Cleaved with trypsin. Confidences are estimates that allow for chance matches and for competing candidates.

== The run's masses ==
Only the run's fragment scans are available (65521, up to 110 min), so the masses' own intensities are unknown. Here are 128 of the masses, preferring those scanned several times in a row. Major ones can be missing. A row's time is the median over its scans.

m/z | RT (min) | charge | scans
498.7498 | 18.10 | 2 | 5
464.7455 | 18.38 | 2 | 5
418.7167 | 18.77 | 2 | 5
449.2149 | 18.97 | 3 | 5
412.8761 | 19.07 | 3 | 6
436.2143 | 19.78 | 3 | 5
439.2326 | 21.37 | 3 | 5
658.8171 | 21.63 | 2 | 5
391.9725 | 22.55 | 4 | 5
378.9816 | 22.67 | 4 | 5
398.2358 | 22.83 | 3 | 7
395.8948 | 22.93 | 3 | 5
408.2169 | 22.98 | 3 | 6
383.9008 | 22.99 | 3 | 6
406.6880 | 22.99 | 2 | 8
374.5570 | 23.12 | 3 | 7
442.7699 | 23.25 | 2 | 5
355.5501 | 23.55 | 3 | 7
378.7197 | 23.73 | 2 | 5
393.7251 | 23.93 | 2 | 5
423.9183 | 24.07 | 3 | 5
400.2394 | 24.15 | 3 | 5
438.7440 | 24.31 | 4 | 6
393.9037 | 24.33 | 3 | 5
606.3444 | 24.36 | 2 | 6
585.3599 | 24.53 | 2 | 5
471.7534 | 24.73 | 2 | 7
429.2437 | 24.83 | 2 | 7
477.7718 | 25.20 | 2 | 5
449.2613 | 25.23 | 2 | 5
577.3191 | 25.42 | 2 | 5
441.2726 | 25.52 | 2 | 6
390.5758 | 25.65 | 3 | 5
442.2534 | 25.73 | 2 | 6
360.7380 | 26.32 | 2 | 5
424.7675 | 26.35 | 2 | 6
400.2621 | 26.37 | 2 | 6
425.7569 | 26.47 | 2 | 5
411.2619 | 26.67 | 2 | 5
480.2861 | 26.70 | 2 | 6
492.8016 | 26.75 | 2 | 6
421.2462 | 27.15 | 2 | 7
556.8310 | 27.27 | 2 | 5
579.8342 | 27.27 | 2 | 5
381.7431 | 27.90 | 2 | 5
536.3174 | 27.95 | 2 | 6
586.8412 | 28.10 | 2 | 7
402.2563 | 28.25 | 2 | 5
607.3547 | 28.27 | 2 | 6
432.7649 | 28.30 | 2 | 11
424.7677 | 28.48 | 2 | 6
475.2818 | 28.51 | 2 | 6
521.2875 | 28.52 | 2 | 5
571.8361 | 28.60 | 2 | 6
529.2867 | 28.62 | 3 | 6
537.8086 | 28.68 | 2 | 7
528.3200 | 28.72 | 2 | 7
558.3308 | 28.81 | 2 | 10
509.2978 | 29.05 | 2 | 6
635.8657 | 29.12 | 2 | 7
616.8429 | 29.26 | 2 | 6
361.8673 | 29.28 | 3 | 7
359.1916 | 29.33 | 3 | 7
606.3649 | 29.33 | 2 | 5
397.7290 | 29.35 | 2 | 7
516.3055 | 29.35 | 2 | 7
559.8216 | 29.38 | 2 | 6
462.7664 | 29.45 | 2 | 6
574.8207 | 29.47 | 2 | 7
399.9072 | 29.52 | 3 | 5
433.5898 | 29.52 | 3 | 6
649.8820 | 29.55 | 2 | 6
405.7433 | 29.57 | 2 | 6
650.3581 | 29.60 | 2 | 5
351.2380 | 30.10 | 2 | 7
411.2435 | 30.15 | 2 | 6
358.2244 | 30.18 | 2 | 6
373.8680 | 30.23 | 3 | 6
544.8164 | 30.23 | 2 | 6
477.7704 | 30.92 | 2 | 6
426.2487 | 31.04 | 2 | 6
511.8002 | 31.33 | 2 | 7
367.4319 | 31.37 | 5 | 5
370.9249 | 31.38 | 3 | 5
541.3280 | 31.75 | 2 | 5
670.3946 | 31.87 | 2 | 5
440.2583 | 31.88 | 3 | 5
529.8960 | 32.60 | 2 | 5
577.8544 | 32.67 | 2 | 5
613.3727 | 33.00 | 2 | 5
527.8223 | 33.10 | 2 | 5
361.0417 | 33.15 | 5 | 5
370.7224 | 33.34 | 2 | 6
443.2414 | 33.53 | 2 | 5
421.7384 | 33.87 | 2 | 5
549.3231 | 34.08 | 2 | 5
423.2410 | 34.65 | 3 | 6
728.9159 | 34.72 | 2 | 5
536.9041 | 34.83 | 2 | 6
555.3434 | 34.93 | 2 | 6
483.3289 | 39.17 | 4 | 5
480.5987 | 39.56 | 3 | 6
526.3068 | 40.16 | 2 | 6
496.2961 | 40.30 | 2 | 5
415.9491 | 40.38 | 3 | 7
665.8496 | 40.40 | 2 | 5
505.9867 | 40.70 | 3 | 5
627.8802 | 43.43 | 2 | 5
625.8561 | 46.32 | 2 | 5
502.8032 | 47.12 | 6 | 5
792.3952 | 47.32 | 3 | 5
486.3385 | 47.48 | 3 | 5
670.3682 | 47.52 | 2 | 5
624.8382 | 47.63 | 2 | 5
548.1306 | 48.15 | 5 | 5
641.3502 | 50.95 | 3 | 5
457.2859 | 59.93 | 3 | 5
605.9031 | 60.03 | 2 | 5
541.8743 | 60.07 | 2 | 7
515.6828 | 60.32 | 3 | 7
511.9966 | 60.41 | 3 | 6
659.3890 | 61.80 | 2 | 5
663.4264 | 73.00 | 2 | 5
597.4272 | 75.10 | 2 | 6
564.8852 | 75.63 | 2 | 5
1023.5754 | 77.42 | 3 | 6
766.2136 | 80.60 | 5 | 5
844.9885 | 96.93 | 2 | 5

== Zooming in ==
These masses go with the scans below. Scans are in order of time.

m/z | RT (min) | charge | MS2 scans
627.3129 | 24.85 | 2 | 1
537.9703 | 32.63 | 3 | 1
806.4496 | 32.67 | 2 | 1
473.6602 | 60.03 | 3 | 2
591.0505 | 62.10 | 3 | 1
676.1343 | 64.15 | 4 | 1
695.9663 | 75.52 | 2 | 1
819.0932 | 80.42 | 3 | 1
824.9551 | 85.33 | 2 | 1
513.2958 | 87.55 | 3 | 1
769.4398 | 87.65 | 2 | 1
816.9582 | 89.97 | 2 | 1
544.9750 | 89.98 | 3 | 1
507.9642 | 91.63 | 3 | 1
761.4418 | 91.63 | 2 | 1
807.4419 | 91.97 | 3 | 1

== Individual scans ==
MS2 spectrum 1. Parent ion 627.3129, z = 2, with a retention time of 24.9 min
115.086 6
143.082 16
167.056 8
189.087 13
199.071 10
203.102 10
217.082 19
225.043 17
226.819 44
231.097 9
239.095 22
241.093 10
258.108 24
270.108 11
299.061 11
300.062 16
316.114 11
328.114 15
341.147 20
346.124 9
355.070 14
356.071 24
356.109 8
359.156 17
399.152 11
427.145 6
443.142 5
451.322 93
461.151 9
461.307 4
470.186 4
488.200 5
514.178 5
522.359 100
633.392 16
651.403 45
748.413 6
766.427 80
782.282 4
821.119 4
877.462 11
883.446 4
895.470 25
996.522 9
ID: AADTEDEAK(tmtpro) - 0.99
Annotation: 115.086 (a2); 143.082 (b2); 189.087 (internal DT-CO); 199.071 (internal DT-H2O); 203.102 (internal TE-CO); 217.082 (internal DT); 231.097 (internal TE); 258.108 (b3); 316.114 (internal DEA); 328.114 (internal DTE-H2O); 341.147 (b4-H2O); 346.124 (internal DTE); 359.156 (b4); 451.322 (y1); 461.151 (internal DTED); 470.186 (b5-H2O); 488.200 (b5); 522.359 (y2); 633.392 (y3-H2O); 651.403 (y3); 748.413 (y4-H2O); 766.427 (y4); 877.462 (y5-H2O); 895.470 (y5); 996.522 (y6)

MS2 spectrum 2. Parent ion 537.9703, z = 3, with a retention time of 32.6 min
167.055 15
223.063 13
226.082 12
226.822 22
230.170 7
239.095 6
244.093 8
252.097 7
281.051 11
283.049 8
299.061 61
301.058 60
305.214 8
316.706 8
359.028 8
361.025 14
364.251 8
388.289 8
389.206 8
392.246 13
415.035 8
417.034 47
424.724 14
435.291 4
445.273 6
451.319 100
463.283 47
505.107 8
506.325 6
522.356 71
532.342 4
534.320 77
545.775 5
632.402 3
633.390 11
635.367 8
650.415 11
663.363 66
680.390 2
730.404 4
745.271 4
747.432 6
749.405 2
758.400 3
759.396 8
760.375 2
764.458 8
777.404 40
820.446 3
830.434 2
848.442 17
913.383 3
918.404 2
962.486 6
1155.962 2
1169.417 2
ID: (tmtpro)-SAAENANQAK(tmtpro) - 0.99
Annotation: 226.082 (internal EN-H2O); 244.093 (internal EN); 305.214 (cleaved tag); 364.251 (a1); 392.246 (b1); 435.291 (a2); 445.273 (b2-H2O); 451.319 (y1); 463.283 (b2); 506.325 (a3); 522.356 (y2); 534.320 (b3); 632.402 (y3-H2O); 633.390 (y3-NH3); 635.367 (a4); 650.415 (y3); 663.363 (b4); 747.432 (y4-NH3); 749.405 (a5); 759.396 (b5-H2O); 760.375 (b5-NH3); 764.458 (y4); 777.404 (b5); 820.446 (a6); 830.434 (b6-H2O); 848.442 (b6); 962.486 (b7)

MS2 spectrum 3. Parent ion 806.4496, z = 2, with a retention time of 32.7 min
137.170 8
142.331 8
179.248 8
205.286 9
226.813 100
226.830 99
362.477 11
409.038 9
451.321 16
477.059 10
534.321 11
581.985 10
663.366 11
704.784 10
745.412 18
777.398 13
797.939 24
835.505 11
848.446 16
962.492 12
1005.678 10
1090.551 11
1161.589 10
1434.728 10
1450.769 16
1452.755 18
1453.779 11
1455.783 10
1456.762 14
Same neutral mass as scan 2, at another charge and at about the same time. Recurring here: scan 2's b3, b4, b5, b6, b7 and y1.
ID: (tmtpro)-SAAENANQAK(tmtpro) - 0.99
Annotation: 451.321 (y1); 534.321 (b3); 663.366 (b4); 777.398 (b5); 797.939 (p-NH3^2); 835.505 (y5); 848.446 (b6); 962.492 (b7); 1090.551 (b8); 1161.589 (b9)

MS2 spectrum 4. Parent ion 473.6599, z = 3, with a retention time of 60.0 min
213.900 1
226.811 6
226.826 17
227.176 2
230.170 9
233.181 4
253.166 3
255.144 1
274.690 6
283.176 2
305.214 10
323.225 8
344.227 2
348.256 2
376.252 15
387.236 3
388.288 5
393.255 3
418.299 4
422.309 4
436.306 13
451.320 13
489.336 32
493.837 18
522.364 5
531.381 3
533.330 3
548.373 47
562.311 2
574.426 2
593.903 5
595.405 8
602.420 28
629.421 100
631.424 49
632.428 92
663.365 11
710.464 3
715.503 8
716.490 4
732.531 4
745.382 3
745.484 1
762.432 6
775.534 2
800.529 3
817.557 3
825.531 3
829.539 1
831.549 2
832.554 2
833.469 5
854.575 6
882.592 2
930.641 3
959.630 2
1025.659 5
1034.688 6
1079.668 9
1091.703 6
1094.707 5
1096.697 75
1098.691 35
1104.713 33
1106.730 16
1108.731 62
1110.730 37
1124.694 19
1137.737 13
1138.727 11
ID: (tmtpro)-ALILRPK(tmtpro) - 0.99
Annotation: 274.690 (y2^2); 305.214 (cleaved tag); 344.227 (y3-NH3^2); 348.256 (a1); 376.252 (b1); 436.306 (b5^2); 451.320 (y1); 489.336 (b2); 522.364 (y6^2); 548.373 (y2); 574.426 (a3); 602.420 (b3); 715.503 (b4); 800.529 (y4-NH3); 817.557 (y4); 854.575 (b5-NH3); 930.641 (y5)

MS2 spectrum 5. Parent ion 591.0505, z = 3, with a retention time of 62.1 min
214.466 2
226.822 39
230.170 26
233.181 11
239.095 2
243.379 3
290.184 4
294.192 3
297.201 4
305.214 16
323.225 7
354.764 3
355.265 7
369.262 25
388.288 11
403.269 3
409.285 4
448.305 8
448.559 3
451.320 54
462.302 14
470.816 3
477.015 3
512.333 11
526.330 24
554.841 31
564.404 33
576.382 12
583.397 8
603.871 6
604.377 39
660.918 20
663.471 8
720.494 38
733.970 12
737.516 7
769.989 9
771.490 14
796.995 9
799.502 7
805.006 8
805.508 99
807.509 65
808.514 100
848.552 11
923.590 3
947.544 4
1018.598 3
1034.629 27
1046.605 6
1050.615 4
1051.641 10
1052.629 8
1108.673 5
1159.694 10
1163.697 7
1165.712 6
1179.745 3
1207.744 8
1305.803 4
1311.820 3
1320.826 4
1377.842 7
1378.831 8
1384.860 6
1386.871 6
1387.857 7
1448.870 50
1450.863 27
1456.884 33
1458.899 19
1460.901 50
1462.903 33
ID: (tmtpro)-K(tmtpro)WQGVIK(tmtpro) - 0.99
Annotation: 305.214 (cleaved tag); 369.262 (b1^2); 451.320 (y1); 462.302 (b2^2); 526.330 (b3^2); 554.841 (b4^2); 564.404 (y2); 604.377 (b5^2); 660.918 (b6^2); 663.471 (y3); 720.494 (y4); 737.516 (b1); 848.552 (y5); 923.590 (b2); 1034.629 (y6); 1108.673 (b4); 1179.745 (a5); 1207.744 (b5); 1320.826 (b6)

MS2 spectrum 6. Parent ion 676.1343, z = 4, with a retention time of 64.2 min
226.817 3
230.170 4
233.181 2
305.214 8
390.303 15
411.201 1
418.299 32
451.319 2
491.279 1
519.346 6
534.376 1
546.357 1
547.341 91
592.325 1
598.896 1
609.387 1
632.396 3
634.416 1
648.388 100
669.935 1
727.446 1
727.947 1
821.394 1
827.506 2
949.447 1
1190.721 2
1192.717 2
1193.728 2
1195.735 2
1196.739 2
ID: (tmtpro)-DATNDQVTVDAAEAIK(tmtpro)K(tmtpro) - 0.90
Annotation: 305.214 (cleaved tag); 451.319 (y1); 491.279 (b2); 534.376 (y4^2); 592.325 (b3); 598.896 (y5^2); 634.416 (y6^2); 669.935 (y7^2); 727.446 (y8^2); 727.947 (y8^2 13C); 821.394 (b5); 827.506 (y10^2); 949.447 (b6)

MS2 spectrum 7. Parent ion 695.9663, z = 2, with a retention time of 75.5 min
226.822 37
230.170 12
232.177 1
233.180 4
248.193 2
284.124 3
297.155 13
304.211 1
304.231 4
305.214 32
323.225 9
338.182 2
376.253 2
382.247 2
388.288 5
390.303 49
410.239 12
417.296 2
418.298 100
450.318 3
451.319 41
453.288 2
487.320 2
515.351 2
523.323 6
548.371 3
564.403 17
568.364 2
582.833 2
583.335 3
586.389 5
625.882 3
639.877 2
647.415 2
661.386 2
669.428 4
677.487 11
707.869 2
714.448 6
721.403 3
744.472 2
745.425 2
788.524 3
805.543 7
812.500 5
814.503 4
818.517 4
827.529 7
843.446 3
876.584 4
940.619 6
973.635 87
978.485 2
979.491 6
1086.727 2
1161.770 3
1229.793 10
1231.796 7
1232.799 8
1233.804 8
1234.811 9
ID: (tmtpro)-IPAQLLK(tmtpro) - 0.99
Annotation: 297.155 (internal PAQ); 305.214 (cleaved tag); 390.303 (a1); 410.239 (internal PAQL); 418.298 (b1); 451.319 (y1); 487.320 (y6^2); 515.351 (b2); 523.323 (internal PAQLL); 564.403 (y2); 586.389 (b3); 677.487 (y3); 714.448 (b4); 788.524 (y4-NH3); 805.543 (y4); 827.529 (b5); 876.584 (y5); 940.619 (b6); 973.635 (y6)

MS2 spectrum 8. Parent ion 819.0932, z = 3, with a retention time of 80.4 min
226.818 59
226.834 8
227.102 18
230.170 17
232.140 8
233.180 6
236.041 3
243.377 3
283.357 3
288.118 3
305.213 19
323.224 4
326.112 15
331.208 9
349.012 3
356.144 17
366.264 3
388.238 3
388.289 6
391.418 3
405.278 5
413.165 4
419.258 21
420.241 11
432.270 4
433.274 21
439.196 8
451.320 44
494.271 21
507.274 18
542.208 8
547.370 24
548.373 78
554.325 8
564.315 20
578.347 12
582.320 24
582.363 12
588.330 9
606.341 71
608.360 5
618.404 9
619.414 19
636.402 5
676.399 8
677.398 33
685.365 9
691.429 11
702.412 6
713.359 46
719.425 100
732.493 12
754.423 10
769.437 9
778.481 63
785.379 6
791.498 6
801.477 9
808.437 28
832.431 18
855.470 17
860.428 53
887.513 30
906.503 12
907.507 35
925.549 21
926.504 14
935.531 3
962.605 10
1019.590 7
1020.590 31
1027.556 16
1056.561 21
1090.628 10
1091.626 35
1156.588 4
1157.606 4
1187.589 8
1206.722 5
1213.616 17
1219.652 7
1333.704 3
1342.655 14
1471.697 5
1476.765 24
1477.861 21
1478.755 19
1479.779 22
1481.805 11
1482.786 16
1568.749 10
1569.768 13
ID: (tmtpro)-DSVIPAPEEGETATFIYVGR - 0.99
Annotation: 232.140 (y2); 288.118 (internal GET); 305.213 (cleaved tag); 331.208 (y3); 356.144 (internal PEE); 413.165 (internal PEEG); 420.241 (b1); 494.271 (y4); 507.274 (b2); 542.208 (internal PEEGE); 578.347 (a3); 588.330 (b3-H2O); 606.341 (b3); 691.429 (a4); 719.425 (b4); 754.423 (y6); 855.470 (y7); 887.513 (b6); 926.504 (y8); 1027.556 (y9); 1156.588 (y10); 1213.616 (y11); 1342.655 (y12); 1471.697 (y13); 1568.749 (y14)
Likely interfering peptide: (tmtpro)-QMIMVLAPK(tmtpro), charge 2, m/z 820.00; its peaks: 451.320 (y1); 548.373 (y2); 564.315 (b2); 677.398 (b3); 732.493 (y4); 808.437 (b4); 907.507 (b5); 962.605 (y6); 1020.590 (b6); 1091.626 (b7); 1206.722 (y8)

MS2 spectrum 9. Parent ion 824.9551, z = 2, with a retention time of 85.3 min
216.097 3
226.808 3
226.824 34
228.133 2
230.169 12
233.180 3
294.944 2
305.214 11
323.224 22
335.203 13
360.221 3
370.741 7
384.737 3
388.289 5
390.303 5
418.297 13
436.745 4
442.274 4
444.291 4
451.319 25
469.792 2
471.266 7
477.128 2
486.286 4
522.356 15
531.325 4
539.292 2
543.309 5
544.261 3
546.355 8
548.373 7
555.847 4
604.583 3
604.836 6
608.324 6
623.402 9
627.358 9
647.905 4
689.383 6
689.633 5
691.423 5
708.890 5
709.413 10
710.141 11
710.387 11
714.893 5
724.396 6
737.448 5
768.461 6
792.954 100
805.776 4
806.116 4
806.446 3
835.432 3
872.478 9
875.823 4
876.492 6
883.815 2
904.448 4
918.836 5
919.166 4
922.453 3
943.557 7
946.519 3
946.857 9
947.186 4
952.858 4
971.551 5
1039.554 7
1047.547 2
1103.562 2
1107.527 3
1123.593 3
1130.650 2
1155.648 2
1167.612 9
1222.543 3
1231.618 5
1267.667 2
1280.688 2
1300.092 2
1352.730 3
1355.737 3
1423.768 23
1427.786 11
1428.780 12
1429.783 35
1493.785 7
ID: (tmtpro)-LQYYVM(ox)SIVGR - 0.60; else (tmtpro)-LQYYVM(ox)SLVGR - 0.30
Leucine and isoleucine cannot be told apart here.
Annotation (first sequence): 305.214 (cleaved tag); 390.303 (a1); 418.297 (b1); 444.291 (y4); 531.325 (y5); 546.355 (b2); 709.413 (b3); 792.954 (p-CH4SO^2); 872.478 (b4); 876.492 (y8-CH4SO); 943.557 (a5); 971.551 (b5); 1039.554 (y9-CH4SO); 1103.562 (y9); 1167.612 (y10-CH4SO); 1231.618 (y10)

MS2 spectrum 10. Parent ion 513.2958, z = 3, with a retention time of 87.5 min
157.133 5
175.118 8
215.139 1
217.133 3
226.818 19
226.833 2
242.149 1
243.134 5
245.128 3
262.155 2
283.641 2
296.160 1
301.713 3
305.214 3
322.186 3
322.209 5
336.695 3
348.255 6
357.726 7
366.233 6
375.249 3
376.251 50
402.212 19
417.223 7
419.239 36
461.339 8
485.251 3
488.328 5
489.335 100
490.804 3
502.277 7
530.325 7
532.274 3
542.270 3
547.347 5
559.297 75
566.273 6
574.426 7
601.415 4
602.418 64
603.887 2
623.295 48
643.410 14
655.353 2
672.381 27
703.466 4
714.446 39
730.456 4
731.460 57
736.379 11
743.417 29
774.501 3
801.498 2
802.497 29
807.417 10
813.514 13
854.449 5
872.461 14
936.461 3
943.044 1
ID: (tmtpro)-ALLEALGM(ox)PFR - 0.99
Annotation: 175.118 (y1); 215.139 (internal LE-CO); 217.133 (internal PF-CO); 242.149 (internal ALG); 243.134 (internal LE); 245.128 (internal PF); 283.641 (y4^2); 305.214 (cleaved tag); 322.186 (y2); 348.255 (a1); 376.251 (b1); 402.212 (y3-NH3); 419.239 (y3); 461.339 (a2); 489.335 (b2); 502.277 (y4-CH4SO); 559.297 (y5-CH4SO); 566.273 (y4); 574.426 (a3); 602.418 (b3); 623.295 (y5); 672.381 (y6-CH4SO); 703.466 (a4); 731.460 (b4); 736.379 (y6); 743.417 (y7-CH4SO); 774.501 (a5); 802.497 (b5); 807.417 (y7); 872.461 (y8-CH4SO); 936.461 (y8)

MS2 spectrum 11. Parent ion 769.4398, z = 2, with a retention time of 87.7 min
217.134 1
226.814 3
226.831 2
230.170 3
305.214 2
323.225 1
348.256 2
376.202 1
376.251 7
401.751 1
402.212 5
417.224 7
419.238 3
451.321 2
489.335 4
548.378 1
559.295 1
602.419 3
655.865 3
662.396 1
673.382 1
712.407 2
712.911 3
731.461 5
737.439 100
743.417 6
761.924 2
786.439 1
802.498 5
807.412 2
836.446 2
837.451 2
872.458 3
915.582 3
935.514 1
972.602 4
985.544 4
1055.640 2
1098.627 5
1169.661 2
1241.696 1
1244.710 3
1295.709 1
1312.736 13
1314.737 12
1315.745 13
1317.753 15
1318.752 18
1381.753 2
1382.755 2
The same neutral mass as scan 10, in a different charge state and at about the same time. Shared peaks include that scan's b1, b2, b3, b4, b5, y3 and y7.
ID: (tmtpro)-ALLEALGM(ox)PFR - 0.99
Annotation: 305.214 (cleaved tag); 348.256 (a1); 376.251 (b1); 402.212 (y3-NH3); 419.238 (y3); 489.335 (b2); 559.295 (y5-CH4SO); 602.419 (b3); 731.461 (b4); 737.439 (p-CH4SO^2); 743.417 (y7-CH4SO); 802.498 (b5); 807.412 (y7); 872.458 (y8-CH4SO); 915.582 (b6); 972.602 (b7); 985.544 (y9-CH4SO); 1055.640 (b8-CH4SO); 1098.627 (y10-CH4SO)

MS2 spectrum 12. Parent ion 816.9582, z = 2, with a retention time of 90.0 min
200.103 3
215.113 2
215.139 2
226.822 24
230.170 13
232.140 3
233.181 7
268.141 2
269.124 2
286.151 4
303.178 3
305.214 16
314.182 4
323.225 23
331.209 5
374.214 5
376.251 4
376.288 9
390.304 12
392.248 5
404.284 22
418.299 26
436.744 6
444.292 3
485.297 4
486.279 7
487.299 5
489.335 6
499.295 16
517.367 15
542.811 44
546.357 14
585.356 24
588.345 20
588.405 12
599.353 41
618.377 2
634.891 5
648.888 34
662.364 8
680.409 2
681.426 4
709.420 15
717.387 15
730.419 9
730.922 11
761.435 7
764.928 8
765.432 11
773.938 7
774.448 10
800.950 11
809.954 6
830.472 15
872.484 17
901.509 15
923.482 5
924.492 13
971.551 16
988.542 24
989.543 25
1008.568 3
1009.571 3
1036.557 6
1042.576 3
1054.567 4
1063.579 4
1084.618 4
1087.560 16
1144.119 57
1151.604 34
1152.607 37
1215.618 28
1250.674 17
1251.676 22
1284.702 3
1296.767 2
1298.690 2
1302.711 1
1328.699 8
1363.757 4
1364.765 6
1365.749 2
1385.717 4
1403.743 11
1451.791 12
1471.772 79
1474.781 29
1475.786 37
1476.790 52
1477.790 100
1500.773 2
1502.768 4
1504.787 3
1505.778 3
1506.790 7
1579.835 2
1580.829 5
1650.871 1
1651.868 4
ID: (tmtpro)-LQYYVMSIVGR - 0.60; else (tmtpro)-LQYYVMSLVGR - 0.30
Leucine and isoleucine cannot be told apart here.
Annotation (first sequence): 215.113 (y2-NH3); 232.140 (y2); 305.214 (cleaved tag); 314.182 (y3-NH3); 331.209 (y3); 390.304 (a1); 418.299 (b1); 444.292 (y4); 546.357 (b2); 662.364 (y6); 681.426 (a3); 709.420 (b3); 761.435 (y7); 872.484 (b4); 924.492 (y8); 971.551 (b5); 1087.560 (y9); 1215.618 (y10); 1284.702 (b8-H2O); 1302.711 (b8)

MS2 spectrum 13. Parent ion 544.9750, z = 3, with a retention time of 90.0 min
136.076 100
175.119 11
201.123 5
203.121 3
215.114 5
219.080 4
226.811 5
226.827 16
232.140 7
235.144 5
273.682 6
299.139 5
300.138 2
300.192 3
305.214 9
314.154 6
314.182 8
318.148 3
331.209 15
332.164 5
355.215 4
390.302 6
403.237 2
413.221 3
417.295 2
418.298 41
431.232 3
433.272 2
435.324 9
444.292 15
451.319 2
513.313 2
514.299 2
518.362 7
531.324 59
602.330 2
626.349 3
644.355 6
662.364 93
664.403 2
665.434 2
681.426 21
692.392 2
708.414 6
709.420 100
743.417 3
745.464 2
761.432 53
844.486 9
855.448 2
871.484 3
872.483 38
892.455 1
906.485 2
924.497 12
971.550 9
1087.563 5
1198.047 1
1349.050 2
ID: (tmtpro)-LQYYVMSIVGR - 0.65; else (tmtpro)-LQYYVMSLVGR - 0.35
Leucine and isoleucine cannot be told apart here.
Annotation (first sequence): 136.076 (imm Y); 175.119 (y1); 201.123 (internal SI); 215.114 (y2-NH3); 219.080 (internal MS); 232.140 (y2); 300.138 (internal VMS-H2O); 300.192 (internal SIV); 305.214 (cleaved tag); 314.154 (internal MSI-H2O); 314.182 (y3-NH3); 318.148 (internal VMS); 331.209 (y3); 332.164 (internal MSI); 390.302 (a1); 418.298 (b1); 431.232 (internal VMSI); 444.292 (y4); 513.313 (y5-H2O); 514.299 (y5-NH3); 518.362 (a2); 531.324 (y5); 644.355 (y6-H2O); 662.364 (y6); 681.426 (a3); 692.392 (b3-NH3); 709.420 (b3); 743.417 (y7-H2O); 761.432 (y7); 844.486 (a4); 855.448 (b4-NH3); 872.483 (b4); 906.485 (y8-H2O); 924.497 (y8); 971.550 (b5); 1087.563 (y9)

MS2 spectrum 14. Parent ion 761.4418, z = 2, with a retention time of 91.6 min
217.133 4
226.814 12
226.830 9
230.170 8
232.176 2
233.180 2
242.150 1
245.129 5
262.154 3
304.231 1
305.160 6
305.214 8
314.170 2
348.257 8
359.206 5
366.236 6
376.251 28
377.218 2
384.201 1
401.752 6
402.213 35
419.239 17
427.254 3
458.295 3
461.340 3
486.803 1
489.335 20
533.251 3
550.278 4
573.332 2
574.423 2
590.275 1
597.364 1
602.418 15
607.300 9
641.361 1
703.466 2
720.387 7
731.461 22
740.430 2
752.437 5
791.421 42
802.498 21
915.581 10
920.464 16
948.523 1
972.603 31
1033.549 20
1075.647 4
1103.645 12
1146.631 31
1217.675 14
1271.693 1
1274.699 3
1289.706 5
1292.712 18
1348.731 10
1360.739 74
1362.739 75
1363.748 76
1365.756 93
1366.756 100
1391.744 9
Compared with scan 11, this peptide measures about 16.00 Da lighter. The peaks in common include scan 11's b1, b2, b3, b4, b5, b6, b7 and y3. Shifted by that mass: that scan's y7 to 791.421.
ID: (tmtpro)-ALLEALGMPFR - 0.99
Annotation: 242.150 (internal ALG); 305.160 (y2-NH3); 305.214 (cleaved tag); 314.170 (internal LEA); 348.257 (a1); 376.251 (b1); 402.213 (y3-NH3); 419.239 (y3); 427.254 (internal LLEA); 461.340 (a2); 489.335 (b2); 533.251 (y4-NH3); 550.278 (y4); 574.423 (a3); 590.275 (y5-NH3); 602.418 (b3); 607.300 (y5); 703.466 (a4); 720.387 (y6); 731.461 (b4); 752.437 (p-H2O^2); 791.421 (y7); 802.498 (b5); 915.581 (b6); 920.464 (y8); 972.603 (b7); 1033.549 (y9); 1075.647 (a8); 1103.645 (b8); 1146.631 (y10)

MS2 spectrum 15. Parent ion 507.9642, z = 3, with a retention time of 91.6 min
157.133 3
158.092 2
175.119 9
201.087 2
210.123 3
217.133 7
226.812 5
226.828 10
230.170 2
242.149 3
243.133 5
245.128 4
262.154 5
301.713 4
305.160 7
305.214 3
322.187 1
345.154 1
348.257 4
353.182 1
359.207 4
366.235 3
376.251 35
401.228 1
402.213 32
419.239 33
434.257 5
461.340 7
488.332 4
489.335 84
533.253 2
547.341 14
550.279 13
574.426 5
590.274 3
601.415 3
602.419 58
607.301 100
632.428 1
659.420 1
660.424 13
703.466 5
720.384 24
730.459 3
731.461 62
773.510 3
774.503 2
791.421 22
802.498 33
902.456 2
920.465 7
Same neutral mass as scan 14, at another charge and at about the same time. Recurring here: that scan's b4, b5, y3, y4, y5, y6, y7 and y8.
ID: (tmtpro)-ALLEALGMPFR - 0.99
Annotation: 158.092 (y1-NH3); 175.119 (y1); 201.087 (internal EA); 210.123 (y3^2); 217.133 (internal PF-CO); 242.149 (internal ALG); 243.133 (internal LE); 245.128 (internal PF); 305.160 (y2-NH3); 305.214 (cleaved tag); 322.187 (y2); 348.257 (a1); 376.251 (b1); 401.228 (y3-H2O); 402.213 (y3-NH3); 419.239 (y3); 461.340 (a2); 489.335 (b2); 533.253 (y4-NH3); 550.279 (y4); 574.426 (a3); 590.274 (y5-NH3); 602.419 (b3); 607.301 (y5); 703.466 (a4); 720.384 (y6); 731.461 (b4); 774.503 (a5); 791.421 (y7); 802.498 (b5); 902.456 (y8-H2O); 920.465 (y8)

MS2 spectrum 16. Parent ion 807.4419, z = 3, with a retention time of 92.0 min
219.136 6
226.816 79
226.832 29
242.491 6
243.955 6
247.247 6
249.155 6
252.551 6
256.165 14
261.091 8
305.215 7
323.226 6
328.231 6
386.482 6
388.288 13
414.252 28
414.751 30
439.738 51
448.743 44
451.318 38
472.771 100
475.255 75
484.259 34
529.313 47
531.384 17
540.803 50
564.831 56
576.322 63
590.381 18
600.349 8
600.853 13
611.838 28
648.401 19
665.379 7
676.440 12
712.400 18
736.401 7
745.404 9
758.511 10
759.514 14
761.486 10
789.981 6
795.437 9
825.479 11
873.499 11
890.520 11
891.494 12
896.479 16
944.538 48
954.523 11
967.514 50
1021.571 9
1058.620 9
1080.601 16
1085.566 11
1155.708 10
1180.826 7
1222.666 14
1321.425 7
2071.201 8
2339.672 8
ID: (tmtpro)-QTFNTAIAAIMELM(ox)NK(tmtpro) - 0.99
Annotation: 305.215 (cleaved tag); 451.318 (y1); 648.401 (y3-CH4SO); 712.400 (y3); 761.486 (y4-CH4SO); 795.437 (b4); 825.479 (y4); 890.520 (y5-CH4SO); 896.479 (b5); 954.523 (y5); 967.514 (b6); 1021.571 (y6-CH4SO); 1080.601 (b7); 1085.566 (y6); 1222.666 (b9)

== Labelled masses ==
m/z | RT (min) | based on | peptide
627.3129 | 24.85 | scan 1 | AADTEDEAK(tmtpro)
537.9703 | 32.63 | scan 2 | (tmtpro)-SAAENANQAK(tmtpro)
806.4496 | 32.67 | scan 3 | (tmtpro)-SAAENANQAK(tmtpro)
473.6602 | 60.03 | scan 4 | (tmtpro)-ALILRPK(tmtpro)
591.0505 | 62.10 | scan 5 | (tmtpro)-K(tmtpro)WQGVIK(tmtpro)
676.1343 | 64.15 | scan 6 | (tmtpro)-DATNDQVTVDAAEAIK(tmtpro)K(tmtpro)
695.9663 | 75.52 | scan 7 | (tmtpro)-IPAQLLK(tmtpro)
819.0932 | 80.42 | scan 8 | (tmtpro)-DSVIPAPEEGETATFIYVGR
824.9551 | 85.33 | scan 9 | (tmtpro)-LQYYVM(ox)SIVGR (I or L uncertain)
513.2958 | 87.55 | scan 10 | (tmtpro)-ALLEALGM(ox)PFR
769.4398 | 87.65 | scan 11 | (tmtpro)-ALLEALGM(ox)PFR
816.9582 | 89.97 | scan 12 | (tmtpro)-LQYYVMSIVGR (I or L uncertain)
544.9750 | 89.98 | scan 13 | (tmtpro)-LQYYVMSIVGR (I or L uncertain)
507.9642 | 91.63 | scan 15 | (tmtpro)-ALLEALGMPFR
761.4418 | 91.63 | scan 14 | (tmtpro)-ALLEALGMPFR
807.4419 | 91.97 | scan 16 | (tmtpro)-QTFNTAIAAIMELM(ox)NK(tmtpro)